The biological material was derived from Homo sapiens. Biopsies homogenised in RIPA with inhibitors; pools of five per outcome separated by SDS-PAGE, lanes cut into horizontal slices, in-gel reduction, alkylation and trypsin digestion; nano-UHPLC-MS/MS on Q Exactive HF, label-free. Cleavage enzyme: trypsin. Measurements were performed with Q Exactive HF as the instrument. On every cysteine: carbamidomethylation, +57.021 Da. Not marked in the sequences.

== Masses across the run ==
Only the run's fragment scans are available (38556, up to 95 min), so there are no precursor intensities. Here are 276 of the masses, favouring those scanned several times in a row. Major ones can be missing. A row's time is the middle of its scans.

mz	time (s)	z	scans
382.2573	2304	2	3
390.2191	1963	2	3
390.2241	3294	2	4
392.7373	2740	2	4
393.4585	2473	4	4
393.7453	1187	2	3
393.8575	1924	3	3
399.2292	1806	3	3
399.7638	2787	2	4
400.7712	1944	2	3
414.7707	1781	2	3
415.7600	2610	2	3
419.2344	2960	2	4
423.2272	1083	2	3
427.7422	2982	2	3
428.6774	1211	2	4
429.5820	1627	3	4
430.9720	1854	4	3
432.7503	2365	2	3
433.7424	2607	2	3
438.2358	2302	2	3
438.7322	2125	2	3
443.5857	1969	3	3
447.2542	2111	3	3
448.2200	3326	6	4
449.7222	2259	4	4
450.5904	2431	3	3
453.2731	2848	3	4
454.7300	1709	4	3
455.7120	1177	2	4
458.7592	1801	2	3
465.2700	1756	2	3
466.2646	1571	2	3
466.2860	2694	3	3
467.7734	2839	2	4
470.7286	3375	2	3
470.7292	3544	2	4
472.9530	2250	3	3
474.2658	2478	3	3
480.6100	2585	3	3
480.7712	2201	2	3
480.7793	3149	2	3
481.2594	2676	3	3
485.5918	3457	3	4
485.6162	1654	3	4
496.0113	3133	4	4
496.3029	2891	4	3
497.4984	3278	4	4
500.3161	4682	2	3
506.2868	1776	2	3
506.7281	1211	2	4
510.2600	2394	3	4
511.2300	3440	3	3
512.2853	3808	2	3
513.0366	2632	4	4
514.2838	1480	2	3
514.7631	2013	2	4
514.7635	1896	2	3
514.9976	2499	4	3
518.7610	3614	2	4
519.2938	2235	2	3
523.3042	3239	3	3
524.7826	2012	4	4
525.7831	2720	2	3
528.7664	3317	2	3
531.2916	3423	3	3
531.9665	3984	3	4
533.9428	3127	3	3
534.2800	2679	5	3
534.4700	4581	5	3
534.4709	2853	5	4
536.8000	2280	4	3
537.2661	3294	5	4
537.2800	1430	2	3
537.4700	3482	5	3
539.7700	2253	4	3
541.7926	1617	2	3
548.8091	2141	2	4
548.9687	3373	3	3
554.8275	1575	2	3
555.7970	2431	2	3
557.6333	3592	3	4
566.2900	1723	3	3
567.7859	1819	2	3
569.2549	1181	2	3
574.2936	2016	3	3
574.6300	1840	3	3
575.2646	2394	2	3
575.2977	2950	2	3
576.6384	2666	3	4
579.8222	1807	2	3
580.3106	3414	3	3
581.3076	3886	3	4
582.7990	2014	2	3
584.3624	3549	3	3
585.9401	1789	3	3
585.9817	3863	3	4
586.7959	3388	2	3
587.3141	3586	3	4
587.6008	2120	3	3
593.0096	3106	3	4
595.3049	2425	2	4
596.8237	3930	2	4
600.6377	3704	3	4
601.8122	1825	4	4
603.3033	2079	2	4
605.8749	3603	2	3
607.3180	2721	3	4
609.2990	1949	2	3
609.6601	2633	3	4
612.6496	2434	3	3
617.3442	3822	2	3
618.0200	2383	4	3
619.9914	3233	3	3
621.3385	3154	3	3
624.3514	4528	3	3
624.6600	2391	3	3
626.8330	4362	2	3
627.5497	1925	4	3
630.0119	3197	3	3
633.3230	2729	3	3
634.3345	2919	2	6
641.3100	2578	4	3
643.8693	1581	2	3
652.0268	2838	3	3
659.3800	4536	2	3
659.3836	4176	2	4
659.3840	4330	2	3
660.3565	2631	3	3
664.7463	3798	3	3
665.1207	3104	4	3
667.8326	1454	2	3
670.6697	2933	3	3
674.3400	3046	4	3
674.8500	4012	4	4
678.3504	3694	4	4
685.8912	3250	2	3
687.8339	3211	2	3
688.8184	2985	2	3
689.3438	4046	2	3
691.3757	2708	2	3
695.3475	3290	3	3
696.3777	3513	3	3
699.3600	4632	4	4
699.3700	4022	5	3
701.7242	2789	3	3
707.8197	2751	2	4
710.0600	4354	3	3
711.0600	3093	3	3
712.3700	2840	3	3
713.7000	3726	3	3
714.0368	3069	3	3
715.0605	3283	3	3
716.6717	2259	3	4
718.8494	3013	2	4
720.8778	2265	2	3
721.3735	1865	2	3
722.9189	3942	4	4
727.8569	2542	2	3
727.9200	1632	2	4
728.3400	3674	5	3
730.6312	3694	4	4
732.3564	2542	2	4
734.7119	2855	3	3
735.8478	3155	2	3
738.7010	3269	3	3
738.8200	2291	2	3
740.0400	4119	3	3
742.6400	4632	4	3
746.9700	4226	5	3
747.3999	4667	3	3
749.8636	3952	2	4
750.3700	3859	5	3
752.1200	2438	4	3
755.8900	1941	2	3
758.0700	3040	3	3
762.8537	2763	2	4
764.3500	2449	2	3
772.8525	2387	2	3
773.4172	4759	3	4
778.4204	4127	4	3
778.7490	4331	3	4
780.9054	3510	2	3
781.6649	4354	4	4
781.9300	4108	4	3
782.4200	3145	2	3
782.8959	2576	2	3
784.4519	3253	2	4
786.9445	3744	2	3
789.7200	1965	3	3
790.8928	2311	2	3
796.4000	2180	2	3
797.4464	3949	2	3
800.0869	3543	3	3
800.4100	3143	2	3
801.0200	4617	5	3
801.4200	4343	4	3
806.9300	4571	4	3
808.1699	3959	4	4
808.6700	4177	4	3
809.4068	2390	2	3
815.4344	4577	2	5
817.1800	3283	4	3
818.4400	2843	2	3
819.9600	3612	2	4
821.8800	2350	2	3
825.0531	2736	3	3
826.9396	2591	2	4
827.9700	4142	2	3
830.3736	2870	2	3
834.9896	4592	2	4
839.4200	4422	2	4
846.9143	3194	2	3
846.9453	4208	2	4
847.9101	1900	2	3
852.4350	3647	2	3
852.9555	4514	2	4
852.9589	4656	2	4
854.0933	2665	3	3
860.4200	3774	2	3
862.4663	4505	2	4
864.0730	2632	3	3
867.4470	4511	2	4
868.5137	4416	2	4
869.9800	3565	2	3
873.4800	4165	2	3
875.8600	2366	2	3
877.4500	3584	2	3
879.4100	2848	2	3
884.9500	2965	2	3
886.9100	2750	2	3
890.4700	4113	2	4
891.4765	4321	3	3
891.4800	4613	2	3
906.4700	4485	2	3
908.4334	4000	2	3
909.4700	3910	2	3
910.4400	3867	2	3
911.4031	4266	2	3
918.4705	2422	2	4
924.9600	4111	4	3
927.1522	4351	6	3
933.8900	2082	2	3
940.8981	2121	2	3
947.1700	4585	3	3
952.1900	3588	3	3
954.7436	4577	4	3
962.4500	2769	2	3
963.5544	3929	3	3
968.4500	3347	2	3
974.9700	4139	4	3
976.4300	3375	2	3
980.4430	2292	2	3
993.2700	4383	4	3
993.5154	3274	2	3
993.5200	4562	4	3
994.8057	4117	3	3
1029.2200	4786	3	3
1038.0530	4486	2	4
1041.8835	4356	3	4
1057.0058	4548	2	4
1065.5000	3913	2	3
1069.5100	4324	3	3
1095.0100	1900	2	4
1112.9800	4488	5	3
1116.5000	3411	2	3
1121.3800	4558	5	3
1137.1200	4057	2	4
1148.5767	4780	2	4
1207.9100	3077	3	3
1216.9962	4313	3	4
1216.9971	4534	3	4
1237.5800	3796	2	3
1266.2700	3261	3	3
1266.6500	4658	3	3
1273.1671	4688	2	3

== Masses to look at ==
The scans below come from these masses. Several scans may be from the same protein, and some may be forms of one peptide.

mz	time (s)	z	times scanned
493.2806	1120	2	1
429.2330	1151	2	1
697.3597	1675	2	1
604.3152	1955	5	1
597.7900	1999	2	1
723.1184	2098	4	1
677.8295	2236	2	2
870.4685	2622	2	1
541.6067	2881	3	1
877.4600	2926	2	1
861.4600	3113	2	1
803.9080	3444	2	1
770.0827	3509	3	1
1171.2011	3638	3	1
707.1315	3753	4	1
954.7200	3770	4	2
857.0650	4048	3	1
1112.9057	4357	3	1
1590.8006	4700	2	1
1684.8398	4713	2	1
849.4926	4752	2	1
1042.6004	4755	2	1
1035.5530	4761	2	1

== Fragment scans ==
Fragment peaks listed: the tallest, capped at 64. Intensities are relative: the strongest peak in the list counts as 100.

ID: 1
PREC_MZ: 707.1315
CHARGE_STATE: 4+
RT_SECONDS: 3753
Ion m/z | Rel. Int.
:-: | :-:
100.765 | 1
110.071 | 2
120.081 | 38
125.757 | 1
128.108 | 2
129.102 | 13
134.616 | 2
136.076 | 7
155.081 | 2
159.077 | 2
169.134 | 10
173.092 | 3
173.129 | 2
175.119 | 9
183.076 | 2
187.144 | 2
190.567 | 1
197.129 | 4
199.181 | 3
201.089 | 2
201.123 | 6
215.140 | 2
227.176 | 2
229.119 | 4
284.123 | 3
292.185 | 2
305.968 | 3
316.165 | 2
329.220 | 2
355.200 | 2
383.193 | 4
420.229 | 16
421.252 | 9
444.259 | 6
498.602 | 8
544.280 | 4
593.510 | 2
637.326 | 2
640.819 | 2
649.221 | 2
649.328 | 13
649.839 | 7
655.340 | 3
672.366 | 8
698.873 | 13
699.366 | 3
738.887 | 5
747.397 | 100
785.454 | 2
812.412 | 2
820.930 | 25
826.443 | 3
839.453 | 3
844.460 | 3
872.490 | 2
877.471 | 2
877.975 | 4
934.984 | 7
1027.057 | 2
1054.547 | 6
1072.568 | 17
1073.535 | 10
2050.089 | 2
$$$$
What each peak is: y1 +R 175.119 | y3 +FV 421.252 | y6 +FRD 839.453 | y6++ 420.229 | y10++ 649.328 | y11++ +V 698.873 | y12++ +P 747.397 | y12+++ 498.602 | y13++ +F 820.930 | y14++ +I 877.471 | y15++ +D 934.984 | y17++ +AI 1027.057 | b2 +EA 201.089 | b8 844.460 | b10 +ID 1072.568 | y10-NH3++ 640.819 | y12-NH3++ 738.887 | y13-NH3++ 812.412 | b2-H2O 183.076 | b3-H2O 284.123 | b4-H2O 383.193 | b8-H2O 826.443 | b10-H2O 1054.547 | a2 173.092 | PV-CO internal 169.134 | TV-CO internal 173.129 | PV internal 197.129 | TV internal 201.123 | ID internal 229.119 | PFA internal 316.165 | TVK internal 329.220 | KPFA internal 444.259 | PFAID internal 544.280 | PVTNKD internal 655.340 | immonium F 120.081 | y14++ 13C 877.975
Possible peptides: {"EATVKPFAIDIFPVTNKDFRDFVR": "99%"}
From: Inactive C-alpha-formylglycine-generating enzyme 2 (SUMF2, Q8NBJ7)

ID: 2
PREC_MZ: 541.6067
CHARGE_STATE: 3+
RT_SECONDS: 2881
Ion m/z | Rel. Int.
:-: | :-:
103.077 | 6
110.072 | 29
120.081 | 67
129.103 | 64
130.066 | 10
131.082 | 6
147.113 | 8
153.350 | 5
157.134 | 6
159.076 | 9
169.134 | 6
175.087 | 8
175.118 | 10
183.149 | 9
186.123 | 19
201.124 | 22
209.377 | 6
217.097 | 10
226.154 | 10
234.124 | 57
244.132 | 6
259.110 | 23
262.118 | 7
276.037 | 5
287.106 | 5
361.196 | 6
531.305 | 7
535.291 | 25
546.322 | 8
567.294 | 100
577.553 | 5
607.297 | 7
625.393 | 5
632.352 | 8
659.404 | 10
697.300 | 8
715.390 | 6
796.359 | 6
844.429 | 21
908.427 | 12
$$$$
What each peak is: y1 +R 175.118 | y2 +W 361.196 | y4 +GI 531.305 | y5 +T 632.352 | y7 +EM[Oxidation] 908.427 | y9++ +PK 567.294 | b2 +NF 262.118 | b6 715.390 | b7 +E 844.429 | y9-CH4SO++ 535.291 | a2 234.124 | TG-CO internal 131.082 | TG internal 159.076 | PK internal 226.154 | immonium F 120.081
Possible peptides: {"NFDIPKEM[Oxidation]TGIWR": "99%"}
From: Chloride intracellular channel protein 4 (CLIC4, Q9Y696)

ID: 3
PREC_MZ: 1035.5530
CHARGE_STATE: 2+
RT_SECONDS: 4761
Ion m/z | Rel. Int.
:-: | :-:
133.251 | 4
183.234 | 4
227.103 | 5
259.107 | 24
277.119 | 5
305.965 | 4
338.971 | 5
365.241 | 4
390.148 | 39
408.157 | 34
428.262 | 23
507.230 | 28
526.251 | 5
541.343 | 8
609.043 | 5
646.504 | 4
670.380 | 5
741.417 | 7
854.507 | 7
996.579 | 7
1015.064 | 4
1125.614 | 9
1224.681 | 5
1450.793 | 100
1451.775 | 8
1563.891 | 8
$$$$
What each peak is: y4 428.262 | y5 +I 541.343 | y6 +E 670.380 | y7 +A 741.417 | y8 +L 854.507 | y10 +AA 996.579 | y11 +E 1125.614 | y12 +V 1224.681 | y14 +PE 1450.793 | y15 +L 1563.891 | b2 +[Acetyl]-FS 277.119 | b3 +M 408.157 | b4 +V 507.230 | b2-H2O 259.107 | b3-H2O 390.148 | PE internal 227.103 | PEVEA internal 526.251
Possible peptides: {"[Acetyl]-FSMVLPEVEAALAEIPGVR": "85%"}
From: Isochorismatase domain-containing protein 1 (ISOC1, Q96CN7)

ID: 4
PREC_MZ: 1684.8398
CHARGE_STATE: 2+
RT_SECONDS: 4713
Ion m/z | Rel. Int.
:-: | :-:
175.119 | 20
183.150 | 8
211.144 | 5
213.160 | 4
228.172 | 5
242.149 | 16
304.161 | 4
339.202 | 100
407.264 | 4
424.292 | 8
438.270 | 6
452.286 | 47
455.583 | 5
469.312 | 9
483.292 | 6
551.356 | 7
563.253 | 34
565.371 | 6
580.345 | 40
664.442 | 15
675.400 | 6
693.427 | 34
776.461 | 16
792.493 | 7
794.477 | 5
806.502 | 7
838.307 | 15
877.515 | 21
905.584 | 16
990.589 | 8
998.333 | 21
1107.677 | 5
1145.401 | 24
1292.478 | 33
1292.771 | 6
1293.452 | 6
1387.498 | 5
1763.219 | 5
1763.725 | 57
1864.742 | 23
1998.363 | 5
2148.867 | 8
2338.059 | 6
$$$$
What each peak is: y1 +R 175.119 | y2 +E 304.161 | y4 +MQ 563.253 | y6 +CD 838.307 | y7 +C 998.333 | y8 +F 1145.401 | y9 +F 1292.478 | y14 1763.725 | y15 +T 1864.742 | b2 +LV 213.160 | b5 +PLQ 551.356 | b6 +I 664.442 | b7 +Q 792.493 | b8 +L 905.584 | b10 +TT 1107.677 | PL-CO internal 183.150 | PL internal 211.144 | LQ internal 242.149 | PLQ internal 339.202 | VPLQ internal 438.270 | PLQI internal 452.286 | LQIQ internal 483.292 | PLQIQ internal 580.345 | PLQIQL internal 693.427
Possible peptides: {"LVPLQIQLTTLGNLTPSSTVFFCCDMQER": "99%"}
From: Isochorismatase domain-containing protein 1 (ISOC1, Q96CN7)

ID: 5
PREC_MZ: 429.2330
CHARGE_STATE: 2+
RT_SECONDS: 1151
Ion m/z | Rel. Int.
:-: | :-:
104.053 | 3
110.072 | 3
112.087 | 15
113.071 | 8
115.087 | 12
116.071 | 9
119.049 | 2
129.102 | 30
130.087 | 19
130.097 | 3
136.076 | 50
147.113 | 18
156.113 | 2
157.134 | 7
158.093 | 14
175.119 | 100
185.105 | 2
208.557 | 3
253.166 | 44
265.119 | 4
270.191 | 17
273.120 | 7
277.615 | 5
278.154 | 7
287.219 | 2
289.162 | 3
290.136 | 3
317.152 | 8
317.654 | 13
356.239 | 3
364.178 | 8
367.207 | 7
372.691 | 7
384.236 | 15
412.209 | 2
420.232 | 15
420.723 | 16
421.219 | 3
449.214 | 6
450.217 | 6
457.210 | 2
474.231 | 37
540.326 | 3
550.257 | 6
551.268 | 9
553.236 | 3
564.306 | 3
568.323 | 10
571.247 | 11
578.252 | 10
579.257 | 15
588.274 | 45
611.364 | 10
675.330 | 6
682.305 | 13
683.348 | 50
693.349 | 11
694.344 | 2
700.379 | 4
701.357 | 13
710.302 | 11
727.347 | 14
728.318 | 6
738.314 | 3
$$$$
What each peak is: y1 +R 175.119 | y4 +PSD 474.231 | y5 +N 588.274 | y6++ +R 372.691 | b2 +LR 270.191 | b3 +N 384.236 | b5 +PS 568.323 | b6 +D 683.348 | y1-NH3 158.093 | y2-NH3 273.120 | y5-NH3 571.247 | y6-NH3 727.347 | y6-NH3++ 364.178 | b2-NH3 253.166 | b3-NH3 367.207 | a3 356.239 | a5 540.326 | precursor-H2O++ 420.232 | precursor-NH3++ 420.723 | immonium R-NH3 112.087
Possible peptides: {"LRNPSDR": "98%"}
From: Vesicle-associated membrane protein-associated protein A (VAPA, Q9P0L0)

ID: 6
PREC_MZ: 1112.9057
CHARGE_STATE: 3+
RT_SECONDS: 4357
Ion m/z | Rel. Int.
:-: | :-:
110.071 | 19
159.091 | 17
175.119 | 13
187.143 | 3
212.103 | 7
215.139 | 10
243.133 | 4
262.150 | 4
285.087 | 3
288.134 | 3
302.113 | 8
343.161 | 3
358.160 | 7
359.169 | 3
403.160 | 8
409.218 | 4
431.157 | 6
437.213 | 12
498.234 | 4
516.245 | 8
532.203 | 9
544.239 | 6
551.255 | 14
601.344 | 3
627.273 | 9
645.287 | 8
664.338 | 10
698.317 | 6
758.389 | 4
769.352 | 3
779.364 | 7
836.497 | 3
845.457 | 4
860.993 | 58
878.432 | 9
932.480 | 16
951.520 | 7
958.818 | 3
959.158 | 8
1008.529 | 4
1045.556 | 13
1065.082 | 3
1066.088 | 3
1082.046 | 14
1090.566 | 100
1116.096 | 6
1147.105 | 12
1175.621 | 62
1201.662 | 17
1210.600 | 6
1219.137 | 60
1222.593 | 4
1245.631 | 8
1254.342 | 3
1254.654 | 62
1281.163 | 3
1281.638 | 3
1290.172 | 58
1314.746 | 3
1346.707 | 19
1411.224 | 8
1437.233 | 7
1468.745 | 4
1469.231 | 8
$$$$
What each peak is: y1 +R 175.119 | y16++ 860.993 | y20++ 1090.566 | y21++ +L 1147.105 | y22++ +G 1175.621 | y23++ +S 1219.137 | y25++ +AA 1290.172 | y26++ +L 1346.707 | y27++ +E 1411.224 | y28++ +D 1468.745 | b2 +IT 215.139 | b4 +WD 516.245 | b5 +E 645.287 | y20-NH3++ 1082.046 | y25-H2O++ 1281.163 | b4-H2O 498.234 | b5-H2O 627.273 | a2 187.143 | NP internal 212.103 | EL internal 243.133 | TW internal 288.134 | WD internal 302.113 | DEL internal 358.160 | TWD internal 403.160 | WDE internal 431.157 | TWDE internal 532.203 | WDEL internal 544.239 | immonium W 159.091
Possible peptides: {"ITWDELAASGLPSCDAAVNLAGENILNPLRR": "90%"}
From: Epimerase family protein SDR39U1 (SDR39U1, Q9NRG7)

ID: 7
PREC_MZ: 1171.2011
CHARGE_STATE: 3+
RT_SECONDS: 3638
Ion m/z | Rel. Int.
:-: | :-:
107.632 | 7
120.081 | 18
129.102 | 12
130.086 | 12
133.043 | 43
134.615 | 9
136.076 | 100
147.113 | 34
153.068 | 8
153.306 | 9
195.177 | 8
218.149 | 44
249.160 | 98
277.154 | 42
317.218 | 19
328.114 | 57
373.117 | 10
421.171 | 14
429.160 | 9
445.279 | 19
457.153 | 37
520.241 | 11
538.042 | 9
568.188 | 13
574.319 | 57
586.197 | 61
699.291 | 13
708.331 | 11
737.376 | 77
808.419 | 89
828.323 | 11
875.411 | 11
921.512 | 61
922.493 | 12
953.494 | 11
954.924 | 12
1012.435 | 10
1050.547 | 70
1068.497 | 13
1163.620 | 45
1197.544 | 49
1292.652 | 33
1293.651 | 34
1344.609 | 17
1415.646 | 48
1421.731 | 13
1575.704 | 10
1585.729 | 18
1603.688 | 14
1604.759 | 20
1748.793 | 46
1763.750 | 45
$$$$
What each peak is: y1 +K 147.113 | y2 +A 218.149 | y3 +V 317.218 | y4 +Q 445.279 | y5 +E 574.319 | y6 +Y 737.376 | y7 +A 808.419 | y8 +L 921.512 | y9 +E 1050.547 | y10 +I 1163.620 | y11 +E 1292.652 | y12 +E 1421.731 | y15 +PDD 1748.793 | y16++ +C 954.924 | b2 +YL 277.154 | b9 1068.497 | b10 +E 1197.544 | b11 +F 1344.609 | b12 +A 1415.646 | b12++ 708.331 | b15 +STC 1763.750 | y1-H2O 129.102 | y1-NH3 130.086 | b14-H2O 1585.729 | a2 249.160 | PDD internal 328.114 | CPD internal 373.117 | YEQ internal 421.171 | PDDE internal 457.153 | YEQV internal 520.241 | PDDEE internal 586.197 | immonium F 120.081 | immonium C(cam) 133.043 | immonium Y 136.076 | y11 13C 1293.651
Possible peptides: {"YLSNAYAREEFASTCPDDEEIELAYEQVAK": "99%"}
From: Chloride intracellular channel protein 1 (CLIC1, O00299)

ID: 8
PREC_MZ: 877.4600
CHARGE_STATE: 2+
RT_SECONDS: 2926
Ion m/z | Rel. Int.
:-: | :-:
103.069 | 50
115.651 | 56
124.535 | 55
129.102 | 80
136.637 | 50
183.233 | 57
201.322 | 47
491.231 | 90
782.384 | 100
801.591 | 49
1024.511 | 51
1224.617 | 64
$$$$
What each peak is: y4 491.231 | y6 +KY 782.384 | y8 +LE 1024.511 | y10 +SL 1224.617 | y1-H2O 129.102
Possible peptides: {"TSLEVSLLEKYPCSK": "90%"}
From: Proteasome assembly chaperone 1 (PSMG1, O95456)

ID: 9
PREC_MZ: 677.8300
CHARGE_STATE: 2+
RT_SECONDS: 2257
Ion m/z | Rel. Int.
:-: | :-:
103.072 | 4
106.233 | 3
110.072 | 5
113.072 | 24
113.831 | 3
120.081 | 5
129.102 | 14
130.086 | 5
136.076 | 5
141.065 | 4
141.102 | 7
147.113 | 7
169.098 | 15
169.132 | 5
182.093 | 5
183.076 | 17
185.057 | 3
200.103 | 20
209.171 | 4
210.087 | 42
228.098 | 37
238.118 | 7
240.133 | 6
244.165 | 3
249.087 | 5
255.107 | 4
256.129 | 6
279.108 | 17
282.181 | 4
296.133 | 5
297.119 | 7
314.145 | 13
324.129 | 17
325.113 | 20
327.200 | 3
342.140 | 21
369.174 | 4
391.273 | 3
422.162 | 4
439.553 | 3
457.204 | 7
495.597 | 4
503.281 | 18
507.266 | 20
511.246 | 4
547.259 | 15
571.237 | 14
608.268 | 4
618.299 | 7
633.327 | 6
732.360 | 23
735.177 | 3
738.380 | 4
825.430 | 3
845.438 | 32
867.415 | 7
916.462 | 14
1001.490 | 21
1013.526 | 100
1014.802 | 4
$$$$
What each peak is: y1 +K 147.113 | y4 +NLE 503.281 | y5 +D 618.299 | y6 +N 732.360 | y7 +L 845.438 | y8 +A 916.462 | y9 +P 1013.526 | y9++ 507.266 | b1 +[Delta:H(2)C(2)]-N 141.065 | b2 +S 228.098 | b3 +N 342.140 | y1-H2O 129.102 | y1-NH3 130.086 | b2-H2O 210.087 | b3-H2O 324.129 | b3-NH3 325.113 | b4-NH3 422.162 | a1 113.072 | a2 200.103 | a3 314.145 | PA-CO internal 141.102 | PA internal 169.098 | PAL internal 282.181 | LNDN internal 457.204
Possible peptides: {"[Delta:H(2)C(2)]-NSNPALNDNLEK": "85%"}
From: Chloride intracellular channel protein 1 (CLIC1, O00299)

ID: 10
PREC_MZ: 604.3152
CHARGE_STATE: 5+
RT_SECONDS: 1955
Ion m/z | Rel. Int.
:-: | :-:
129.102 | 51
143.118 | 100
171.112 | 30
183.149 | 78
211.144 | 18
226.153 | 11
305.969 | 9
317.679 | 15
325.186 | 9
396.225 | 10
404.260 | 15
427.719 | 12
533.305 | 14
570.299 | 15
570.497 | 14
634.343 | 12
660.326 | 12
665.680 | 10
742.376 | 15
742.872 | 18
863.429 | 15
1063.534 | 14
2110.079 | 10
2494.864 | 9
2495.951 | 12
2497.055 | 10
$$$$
What each peak is: y3 +TRK 404.260 | y4 +E 533.305 | y5 +T 634.343 | y5++ 317.679 | y7 +ND 863.429 | y9 +SL 1063.534 | y13++ 742.376 | y15+++ +PK 570.299 | b2 +AV 171.112 | y1-H2O 129.102 | a2 143.118 | PL-CO internal 183.149 | PL internal 211.144 | PK internal 226.153 | PLN internal 325.186 | PLNA internal 396.225 | y13++ 13C 742.872
Possible peptides: {"AVPLNASKQDGPMPKPHSVSLNDTETRK": "90%"}
From: Vesicle-associated membrane protein-associated protein A (VAPA, Q9P0L0)

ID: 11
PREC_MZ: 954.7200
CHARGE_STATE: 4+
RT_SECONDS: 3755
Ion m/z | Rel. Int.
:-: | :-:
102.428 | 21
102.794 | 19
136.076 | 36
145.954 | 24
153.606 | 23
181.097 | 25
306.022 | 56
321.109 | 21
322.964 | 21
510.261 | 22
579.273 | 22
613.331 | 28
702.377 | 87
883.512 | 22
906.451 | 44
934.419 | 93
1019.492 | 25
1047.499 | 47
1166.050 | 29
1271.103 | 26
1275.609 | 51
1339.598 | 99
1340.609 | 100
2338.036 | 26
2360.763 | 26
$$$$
What each peak is: y6 702.377 | y11 1339.598 | b4 579.273 | b8 934.419 | b9 +I 1047.499 | b11 +ID 1275.609 | immonium Y 136.076 | y11 13C 1340.609
Possible peptides: {"YCVRPNSGIIDPGSTVTVSVMLQPFDYDPNEKSK picked at isotope +2": "55%"}
From: Vesicle-associated membrane protein-associated protein A (VAPA, Q9P0L0), if the peptide is right

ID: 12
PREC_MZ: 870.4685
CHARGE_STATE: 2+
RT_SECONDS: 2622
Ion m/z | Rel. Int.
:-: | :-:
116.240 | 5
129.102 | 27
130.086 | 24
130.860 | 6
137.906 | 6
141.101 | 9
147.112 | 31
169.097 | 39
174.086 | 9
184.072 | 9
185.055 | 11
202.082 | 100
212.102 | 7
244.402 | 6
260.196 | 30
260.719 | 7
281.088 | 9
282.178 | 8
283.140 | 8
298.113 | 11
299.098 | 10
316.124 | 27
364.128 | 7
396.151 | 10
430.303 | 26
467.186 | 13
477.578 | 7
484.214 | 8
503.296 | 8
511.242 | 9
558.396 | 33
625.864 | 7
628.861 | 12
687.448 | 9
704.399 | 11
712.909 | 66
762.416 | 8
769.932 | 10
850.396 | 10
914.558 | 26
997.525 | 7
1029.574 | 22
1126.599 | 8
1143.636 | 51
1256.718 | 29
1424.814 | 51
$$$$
What each peak is: y1 +K 147.112 | y2 +L 260.196 | y4 +GL 430.303 | y5 +K 558.396 | y6 +E 687.448 | y8 +NL 914.558 | y10 +ND 1143.636 | y11 +L 1256.718 | y11++ 628.861 | y13 +PA 1424.814 | y13++ 712.909 | y14++ +N 769.932 | b2 +NS 202.082 | b3 +N 316.124 | b5 +PA 484.214 | y1-H2O 129.102 | y1-NH3 130.086 | y10-NH3 1126.599 | y13-NH3++ 704.399 | b2-H2O 184.072 | b2-NH3 185.055 | b3-H2O 298.113 | b3-NH3 299.098 | b4-NH3 396.151 | b5-NH3 467.186 | a2 174.086 | PA-CO internal 141.101 | PA internal 169.097 | NP internal 212.102 | PAL internal 282.178 | NPA internal 283.140
Possible peptides: {"NSNPALNDNLEKGLLK": "99%"}
From: Chloride intracellular channel protein 1 (CLIC1, O00299)

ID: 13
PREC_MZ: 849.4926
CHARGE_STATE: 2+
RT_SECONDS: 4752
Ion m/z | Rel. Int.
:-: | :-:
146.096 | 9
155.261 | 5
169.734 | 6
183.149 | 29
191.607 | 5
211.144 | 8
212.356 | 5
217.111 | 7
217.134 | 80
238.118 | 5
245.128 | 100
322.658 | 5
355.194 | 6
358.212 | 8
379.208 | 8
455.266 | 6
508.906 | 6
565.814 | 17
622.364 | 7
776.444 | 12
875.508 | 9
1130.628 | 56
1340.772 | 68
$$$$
What each peak is: y3 +FGR 379.208 | y7 776.444 | y8 +V 875.508 | y11 +PSA 1130.628 | y11++ 565.814 | y12++ +L 622.364 | y13 +P 1340.772 | b2 +[Delta:H(2)C(2)]-AF 245.128 | b3 +I 358.212 | b4 +P 455.266 | a2 217.134 | IP-CO internal 183.149 | IP internal 211.144
Possible peptides: {"[Delta:H(2)C(2)]-AFIPLPSAVVQAVFGR": "35%"}
From: Epimerase family protein SDR39U1 (SDR39U1, Q9NRG7), if the peptide is right

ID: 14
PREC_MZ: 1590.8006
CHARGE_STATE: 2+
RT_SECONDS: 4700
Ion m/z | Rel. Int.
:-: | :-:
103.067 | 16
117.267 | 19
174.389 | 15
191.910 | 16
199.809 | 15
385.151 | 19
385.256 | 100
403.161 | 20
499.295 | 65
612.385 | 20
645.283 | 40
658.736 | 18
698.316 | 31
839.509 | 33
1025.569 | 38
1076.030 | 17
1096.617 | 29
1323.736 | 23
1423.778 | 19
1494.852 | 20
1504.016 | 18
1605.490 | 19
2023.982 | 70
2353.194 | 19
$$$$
What each peak is: y3 +PLR 385.256 | y4 +N 499.295 | y5 +L 612.385 | y7 +NI 839.509 | y9 +GE 1025.569 | y10 +A 1096.617 | y12 +NL 1323.736 | b5 645.283 | TWD-H2O internal 385.151 | TWD internal 403.161
Possible peptides: {"ITWDELAASGLPSCDAAVNLAGENILNPLR": "90%"}
From: Epimerase family protein SDR39U1 (SDR39U1, Q9NRG7)

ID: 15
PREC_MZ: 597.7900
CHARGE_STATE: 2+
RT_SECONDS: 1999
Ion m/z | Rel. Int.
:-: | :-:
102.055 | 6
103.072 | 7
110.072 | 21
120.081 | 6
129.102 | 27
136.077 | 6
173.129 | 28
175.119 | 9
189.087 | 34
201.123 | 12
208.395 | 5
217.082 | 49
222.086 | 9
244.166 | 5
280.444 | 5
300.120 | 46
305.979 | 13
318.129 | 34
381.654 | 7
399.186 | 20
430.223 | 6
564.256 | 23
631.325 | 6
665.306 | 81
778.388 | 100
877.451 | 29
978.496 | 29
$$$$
What each peak is: y1 +R 175.119 | y5 564.256 | y6 +T 665.306 | y7 +L 778.388 | y8 +V 877.451 | y9 +T 978.496 | b2 +SE 217.082 | b3 +T 318.129 | b6 +VLT 631.325 | y8-H2O++ 430.223 | b3-H2O 300.120 | b4-H2O 399.186 | a2 189.087 | TV-CO internal 173.129 | TV internal 201.123 | immonium E 102.055
Possible peptides: {"SETVLTCATGR": "90%"}
From: Integrin alpha-3 (ITGA3, P26006)

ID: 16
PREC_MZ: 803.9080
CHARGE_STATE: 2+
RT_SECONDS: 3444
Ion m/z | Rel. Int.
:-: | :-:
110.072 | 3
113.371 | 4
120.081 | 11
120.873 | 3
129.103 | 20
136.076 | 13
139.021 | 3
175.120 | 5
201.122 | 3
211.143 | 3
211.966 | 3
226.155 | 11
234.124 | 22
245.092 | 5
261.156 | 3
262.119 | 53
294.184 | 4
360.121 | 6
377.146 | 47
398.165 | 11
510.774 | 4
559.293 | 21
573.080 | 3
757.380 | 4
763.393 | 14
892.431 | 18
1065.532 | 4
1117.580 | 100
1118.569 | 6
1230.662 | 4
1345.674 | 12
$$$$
Compared with scan 2, this peptide measures about 16.00 Da lighter. The peaks in common include that scan's b2 and y1. Shifted by that mass, divided by the ion's charge: that scan's y7 to 892.431, y9++ to 559.293.
What each peak is: y1 +R 175.120 | y6 763.393 | y7 +E 892.431 | y8++ +K 510.774 | y9 +P 1117.580 | y9++ 559.293 | y10 +I 1230.662 | y11 +D 1345.674 | b2 +NF 262.119 | b3 +D 377.146 | b2-NH3 245.092 | b3-NH3 360.121 | a2 234.124 | IP internal 211.143 | PK internal 226.155 | immonium F 120.081
Possible peptides: {"NFDIPKEMTGIWR": "99%"}
From: Chloride intracellular channel protein 4 (CLIC4, Q9Y696)

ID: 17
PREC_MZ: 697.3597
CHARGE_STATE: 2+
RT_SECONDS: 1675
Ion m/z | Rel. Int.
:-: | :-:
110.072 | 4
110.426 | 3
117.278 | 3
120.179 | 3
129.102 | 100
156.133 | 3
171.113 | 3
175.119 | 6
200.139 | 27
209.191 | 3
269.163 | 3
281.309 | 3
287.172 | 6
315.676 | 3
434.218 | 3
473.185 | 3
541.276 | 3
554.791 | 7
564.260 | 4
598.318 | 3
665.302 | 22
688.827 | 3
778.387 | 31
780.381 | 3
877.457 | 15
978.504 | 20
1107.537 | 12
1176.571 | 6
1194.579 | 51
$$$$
Relative to scan 15, this peptide measures about 199.14 Da heavier. The peaks in common include that scan's y1, y5, y6, y7, y8 and y9.
What each peak is: y1 +R 175.119 | y5 564.260 | y6 +T 665.302 | y7 +L 778.387 | y8 +V 877.457 | y9 +T 978.504 | y10 +E 1107.537 | y11 +S 1194.579 | b2 +AK 200.139 | b3 +S 287.172 | y11-H2O 1176.571 | b3-H2O 269.163 | b6-H2O 598.318
Possible peptides: {"AKSETVLTCATGR": "99%"}
From: Integrin alpha-3 (ITGA3, P26006)

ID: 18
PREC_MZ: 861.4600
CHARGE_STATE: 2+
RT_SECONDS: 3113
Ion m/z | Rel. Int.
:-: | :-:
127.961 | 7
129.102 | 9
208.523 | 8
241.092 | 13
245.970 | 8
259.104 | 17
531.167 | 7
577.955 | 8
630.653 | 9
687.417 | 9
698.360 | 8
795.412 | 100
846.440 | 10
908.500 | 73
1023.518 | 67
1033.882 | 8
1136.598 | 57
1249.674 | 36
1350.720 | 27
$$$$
What each peak is: y6 698.360 | y7 +P 795.412 | y8 +L 908.500 | y9 +D 1023.518 | y10 +I 1136.598 | y11 +L 1249.674 | y12 +T 1350.720 | b3 +GNS 259.104 | b3-H2O 241.092
Possible peptides: {"GNSLTLIDLPGHESLR": "99%"}
From: Signal recognition particle receptor subunit beta (SRPRB, Q9Y5M8)

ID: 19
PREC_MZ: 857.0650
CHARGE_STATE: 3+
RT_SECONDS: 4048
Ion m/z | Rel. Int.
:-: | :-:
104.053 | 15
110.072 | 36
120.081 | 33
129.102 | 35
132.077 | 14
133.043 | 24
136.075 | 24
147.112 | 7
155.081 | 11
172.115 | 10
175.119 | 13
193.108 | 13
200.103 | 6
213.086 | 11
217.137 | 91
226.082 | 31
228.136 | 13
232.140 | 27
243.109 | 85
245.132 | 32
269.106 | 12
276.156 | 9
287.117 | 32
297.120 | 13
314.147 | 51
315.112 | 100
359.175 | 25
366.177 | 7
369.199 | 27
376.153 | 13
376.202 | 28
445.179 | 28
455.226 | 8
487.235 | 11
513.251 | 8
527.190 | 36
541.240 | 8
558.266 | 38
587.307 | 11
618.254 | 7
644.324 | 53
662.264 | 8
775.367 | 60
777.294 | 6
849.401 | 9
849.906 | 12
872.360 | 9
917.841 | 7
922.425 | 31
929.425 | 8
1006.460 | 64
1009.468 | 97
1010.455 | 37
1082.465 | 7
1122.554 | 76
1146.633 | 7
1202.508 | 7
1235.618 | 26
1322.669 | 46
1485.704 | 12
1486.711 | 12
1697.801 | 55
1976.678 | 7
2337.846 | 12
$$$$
What each peak is: y1 +R 175.119 | y2 +G 232.140 | y3 +H 369.199 | y5 +AF 587.307 | y6 +G 644.324 | y7 +M 775.367 | y8 +F 922.425 | y9 +S 1009.468 | y10 +L 1122.554 | y11 +I 1235.618 | y12 +S 1322.669 | y15 +PDY 1697.801 | y15++ 849.401 | y16++ +C 929.425 | y18++ +PG 1006.460 | b2 +MI 245.132 | b3 +N 359.175 | b4 +Q 487.235 | b5 +A 558.266 | b5-NH3 541.240 | a2 217.137 | PG internal 155.081 | QA internal 200.103 | PD internal 213.086 | IN internal 228.136 | NQ internal 243.109 | NQA internal 314.147 | PGC internal 315.112 | PDY internal 376.153 | PGCPD internal 527.190 | immonium M 104.053 | immonium H 110.072 | immonium F 120.081 | immonium C(cam) 133.043 | immonium Y 136.075 | y15++ 13C 849.906
Possible peptides: {"MINQAPGCPDYSILSFMGAFHGR": "99%"}
From: 4-aminobutyrate aminotransferase, mitochondrial (ABAT, P80404)

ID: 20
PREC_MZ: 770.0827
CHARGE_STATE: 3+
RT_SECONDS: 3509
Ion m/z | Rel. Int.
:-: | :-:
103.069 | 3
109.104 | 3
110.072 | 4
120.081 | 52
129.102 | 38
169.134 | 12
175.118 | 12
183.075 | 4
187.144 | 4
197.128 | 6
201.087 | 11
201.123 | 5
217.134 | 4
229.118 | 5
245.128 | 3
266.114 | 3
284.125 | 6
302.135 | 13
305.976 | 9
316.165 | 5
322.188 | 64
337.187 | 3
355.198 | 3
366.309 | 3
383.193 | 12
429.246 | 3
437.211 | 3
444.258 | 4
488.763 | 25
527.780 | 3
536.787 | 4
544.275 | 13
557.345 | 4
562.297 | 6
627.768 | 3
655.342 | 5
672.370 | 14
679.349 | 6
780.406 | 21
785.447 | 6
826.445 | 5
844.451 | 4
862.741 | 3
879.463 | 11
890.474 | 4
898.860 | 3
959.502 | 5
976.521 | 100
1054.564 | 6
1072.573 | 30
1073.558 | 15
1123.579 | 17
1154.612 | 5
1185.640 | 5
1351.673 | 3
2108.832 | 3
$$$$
Relative to scan 1, this peptide measures about 517.27 Da lighter. Recurring here: that scan's b2, b8, b10 and y1. Shifted by that mass, divided by the ion's charge: scan 1's y6 to 322.188 (y2 here), y12++ to 488.763 (y8++ here), y13++ to 562.297 (y9++ here).
What each peak is: y1 +R 175.118 | y2 +F 322.188 | y3 +D 437.211 | y5 +NK 679.349 | y6 +T 780.406 | y7 +V 879.463 | y8 +P 976.521 | y8++ 488.763 | y9 +F 1123.579 | y9++ 562.297 | y15++ 890.474 | y18++ +TVK 1054.564 | b2 +EA 201.087 | b3 +T 302.135 | b8 844.451 | b10 +ID 1072.573 | b10++ 536.787 | b11 +I 1185.640 | y8-NH3 959.502 | b2-H2O 183.075 | b3-H2O 284.125 | b4-H2O 383.193 | b8-H2O 826.445 | b10-H2O++ 527.780 | precursor++ 1154.612 | PV-CO internal 169.134 | PV internal 197.128 | TV internal 201.123 | PF-CO internal 217.134 | ID internal 229.118 | PF internal 245.128 | PFA internal 316.165 | PFAI internal 429.246 | KPFA internal 444.258 | PFAID internal 544.275 | PVTNKD internal 655.342 | immonium F 120.081
Possible peptides: {"EATVKPFAIDIFPVTNKDFR": "99%"}
From: Inactive C-alpha-formylglycine-generating enzyme 2 (SUMF2, Q8NBJ7)

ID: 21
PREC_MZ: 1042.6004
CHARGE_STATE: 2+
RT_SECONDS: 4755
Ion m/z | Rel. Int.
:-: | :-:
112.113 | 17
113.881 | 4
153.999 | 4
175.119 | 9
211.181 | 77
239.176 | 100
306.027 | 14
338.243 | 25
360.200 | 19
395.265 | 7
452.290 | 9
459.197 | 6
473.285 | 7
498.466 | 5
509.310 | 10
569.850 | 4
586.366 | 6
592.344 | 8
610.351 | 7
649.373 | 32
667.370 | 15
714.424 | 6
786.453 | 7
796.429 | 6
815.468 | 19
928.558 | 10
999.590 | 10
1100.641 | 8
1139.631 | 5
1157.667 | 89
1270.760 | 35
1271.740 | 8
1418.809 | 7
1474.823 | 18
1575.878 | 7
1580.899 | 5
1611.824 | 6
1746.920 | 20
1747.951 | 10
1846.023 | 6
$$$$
What each peak is: y1 +R 175.119 | y3 +NA 360.200 | y4 +L 473.285 | y5 +L 586.366 | y6 +Q 714.424 | y7 +T 815.468 | y8 +L 928.558 | y9 +A 999.590 | y10 +T 1100.641 | y11 +G 1157.667 | y12 +I 1270.760 | y14 +GF 1474.823 | y15 +T 1575.878 | y18 +GGG 1746.920 | y19 +V 1846.023 | b2 +[Delta:H(2)C(2)]-VL 239.176 | b3 +V 338.243 | b4 +G 395.265 | b5 +G 452.290 | b6 +G 509.310 | b7 +T 610.351 | b8 +G 667.370 | y11-H2O 1139.631 | b7-H2O 592.344 | b8-H2O 649.373 | b9-H2O 796.429 | a2 211.181
Possible peptides: {"[Delta:H(2)C(2)]-VLVGGGTGFIGTALTQLLNAR": "80%"}
From: Epimerase family protein SDR39U1 (SDR39U1, Q9NRG7), if the peptide is right

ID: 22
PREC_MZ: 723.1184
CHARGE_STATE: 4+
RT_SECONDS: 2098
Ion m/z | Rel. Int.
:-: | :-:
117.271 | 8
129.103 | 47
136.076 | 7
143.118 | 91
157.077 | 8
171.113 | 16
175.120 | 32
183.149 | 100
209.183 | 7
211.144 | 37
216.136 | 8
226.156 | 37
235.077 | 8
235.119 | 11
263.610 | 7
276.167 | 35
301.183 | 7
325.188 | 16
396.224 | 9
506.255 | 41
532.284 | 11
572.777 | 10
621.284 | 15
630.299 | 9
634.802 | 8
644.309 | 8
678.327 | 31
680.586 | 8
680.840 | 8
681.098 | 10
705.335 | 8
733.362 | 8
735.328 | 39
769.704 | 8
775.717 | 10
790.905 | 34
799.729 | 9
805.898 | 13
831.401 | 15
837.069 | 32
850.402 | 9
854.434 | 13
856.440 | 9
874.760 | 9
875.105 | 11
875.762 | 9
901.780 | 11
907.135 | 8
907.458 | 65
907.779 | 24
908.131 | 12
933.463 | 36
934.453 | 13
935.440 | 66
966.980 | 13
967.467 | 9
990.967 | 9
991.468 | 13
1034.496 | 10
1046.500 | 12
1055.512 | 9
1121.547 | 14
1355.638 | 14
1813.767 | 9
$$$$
Compared with scan 10, the neutral mass is about 128.10 Da lighter. Recurring here: that scan's b2. Shifted by that mass, divided by the ion's charge: scan 10's y3 to 276.167 (y2 here), y5 to 506.255 (y4 here), y7 to 735.328 (y6 here), y9 to 935.440 (y8 here), y13++ to 678.327 (y12++ here).
What each peak is: y1 +R 175.120 | y2 +T 276.167 | y4 +TE 506.255 | y5 +D 621.284 | y6 +N 735.328 | y8 +SL 935.440 | y9 +V 1034.496 | y10 +S 1121.547 | y12 +PH 1355.638 | y12++ 678.327 | y14++ +PK 790.905 | y15++ +M 856.440 | y17++ +GP 933.463 | y18++ +D 990.967 | y23+++ 837.069 | y24+++ +L 874.760 | y25+++ +P 907.135 | b2 +AV 171.113 | y7-NH3 831.401 | y13-H2O++ 733.362 | y19-NH3++ 1046.500 | b11-H2O++ 532.284 | a2 143.118 | PL-CO internal 183.149 | PL internal 211.144 | SK internal 216.136 | PK internal 226.156 | PH internal 235.119 | PLN internal 325.188 | PLNA internal 396.224 | y18++ 13C 991.468
Possible peptides: {"AVPLNASKQDGPMPKPHSVSLNDTETR": "99%"}
From: Vesicle-associated membrane protein-associated protein A (VAPA, Q9P0L0)

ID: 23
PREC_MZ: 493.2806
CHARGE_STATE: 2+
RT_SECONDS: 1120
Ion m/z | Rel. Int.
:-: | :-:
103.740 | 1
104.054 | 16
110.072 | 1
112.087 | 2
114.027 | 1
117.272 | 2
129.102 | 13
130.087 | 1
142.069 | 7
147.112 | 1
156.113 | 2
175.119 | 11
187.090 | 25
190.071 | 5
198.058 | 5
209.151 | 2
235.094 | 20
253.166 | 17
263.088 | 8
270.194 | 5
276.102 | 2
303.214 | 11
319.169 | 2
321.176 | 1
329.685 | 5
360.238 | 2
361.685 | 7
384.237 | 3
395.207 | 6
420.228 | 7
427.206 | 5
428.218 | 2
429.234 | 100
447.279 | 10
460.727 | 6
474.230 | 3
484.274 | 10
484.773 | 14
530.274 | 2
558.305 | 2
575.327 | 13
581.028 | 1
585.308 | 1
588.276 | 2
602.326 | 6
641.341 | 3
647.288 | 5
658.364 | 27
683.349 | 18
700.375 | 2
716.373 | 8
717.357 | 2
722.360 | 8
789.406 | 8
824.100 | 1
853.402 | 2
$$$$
Relative to scan 5, this peptide measures about 128.10 Da heavier. Recurring here: scan 5's b2, b3 and b6. Shifted by that mass: that scan's y1 to 303.214 (y2 here), y4 to 602.326 (y5 here), y5 to 716.373 (y6 here).
What each peak is: y1 +K 147.112 | y2 +R 303.214 | y5 +PSD 602.326 | y6 +N 716.373 | b2 +LR 270.194 | b3 +N 384.237 | b6 +PSD 683.349 | b7++ +R 420.228 | y1-H2O 129.102 | y1-NH3 130.087 | y5-NH3 585.308 | b2-NH3 253.166 | precursor-H2O++ 484.274 | precursor-NH3++ 484.773 | immonium R-NH3 112.087
Possible peptides: {"LRNPSDRK": "95%"}
From: Vesicle-associated membrane protein-associated protein A (VAPA, Q9P0L0)

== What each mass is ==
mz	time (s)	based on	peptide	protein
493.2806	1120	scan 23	LRNPSDRK	VAPA
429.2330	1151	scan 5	LRNPSDR	VAPA
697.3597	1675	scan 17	AKSETVLTCATGR	ITGA3
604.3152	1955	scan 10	AVPLNASKQDGPMPKPHSVSLNDTETRK	VAPA
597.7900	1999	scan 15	SETVLTCATGR	ITGA3
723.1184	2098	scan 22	AVPLNASKQDGPMPKPHSVSLNDTETR	VAPA
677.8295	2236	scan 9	[Delta:H(2)C(2)]-NSNPALNDNLEK	CLIC1
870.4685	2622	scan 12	NSNPALNDNLEKGLLK	CLIC1
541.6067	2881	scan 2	NFDIPKEM[Oxidation]TGIWR	CLIC4
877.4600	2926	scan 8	TSLEVSLLEKYPCSK	PSMG1
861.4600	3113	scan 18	GNSLTLIDLPGHESLR	SRPRB
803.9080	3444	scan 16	NFDIPKEMTGIWR	CLIC4
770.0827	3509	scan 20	EATVKPFAIDIFPVTNKDFR	SUMF2
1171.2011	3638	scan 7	YLSNAYAREEFASTCPDDEEIELAYEQVAK	CLIC1
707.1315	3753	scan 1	EATVKPFAIDIFPVTNKDFRDFVR	SUMF2
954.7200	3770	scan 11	YCVRPNSGIIDPGSTVTVSVMLQPFDYDPNEKSK picked at isotope +2 (uncertain)	VAPA, if the peptide is right
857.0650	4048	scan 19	MINQAPGCPDYSILSFMGAFHGR	ABAT
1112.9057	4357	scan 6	ITWDELAASGLPSCDAAVNLAGENILNPLRR	SDR39U1
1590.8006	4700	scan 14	ITWDELAASGLPSCDAAVNLAGENILNPLR	SDR39U1
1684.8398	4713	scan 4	LVPLQIQLTTLGNLTPSSTVFFCCDMQER	ISOC1
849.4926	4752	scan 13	[Delta:H(2)C(2)]-AFIPLPSAVVQAVFGR (only a guess)	SDR39U1, if the peptide is right
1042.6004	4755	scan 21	[Delta:H(2)C(2)]-VLVGGGTGFIGTALTQLLNAR (uncertain)	SDR39U1, if the peptide is right
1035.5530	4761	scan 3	[Acetyl]-FSMVLPEVEAALAEIPGVR	ISOC1

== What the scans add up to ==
- Scans 1 and 20: 2 peptides of Inactive C-alpha-formylglycine-generating enzyme 2 (SUMF2, Q8NBJ7). These scans cover residues 56-79 of its 301 residues.
- Scans 3 and 4: 2 peptides of Isochorismatase domain-containing protein 1 (ISOC1, Q96CN7). These scans cover residues 97-125 and 185-203 of its 298 residues.
- Scans 5, 10, 22 and 23: 4 peptides of Vesicle-associated membrane protein-associated protein A (VAPA, Q9P0L0). These scans cover residues 39-46 and 147-174 of its 249 residues. Scan 11 may belong here too.
- Scans 6 and 14: 2 peptides of Epimerase family protein SDR39U1 (SDR39U1, Q9NRG7). These scans cover residues 39-69 of its 293 residues. Scans 13 and 21 may belong here too.
- Scans 7, 9 and 12: 3 peptides of Chloride intracellular channel protein 1 (CLIC1, O00299). These scans cover residues 120-135 and 209-238 of its 241 residues.
- Scans 15 and 17: 2 peptides of Integrin alpha-3 (ITGA3, P26006). These scans cover residues 896-908 of its 1051 residues.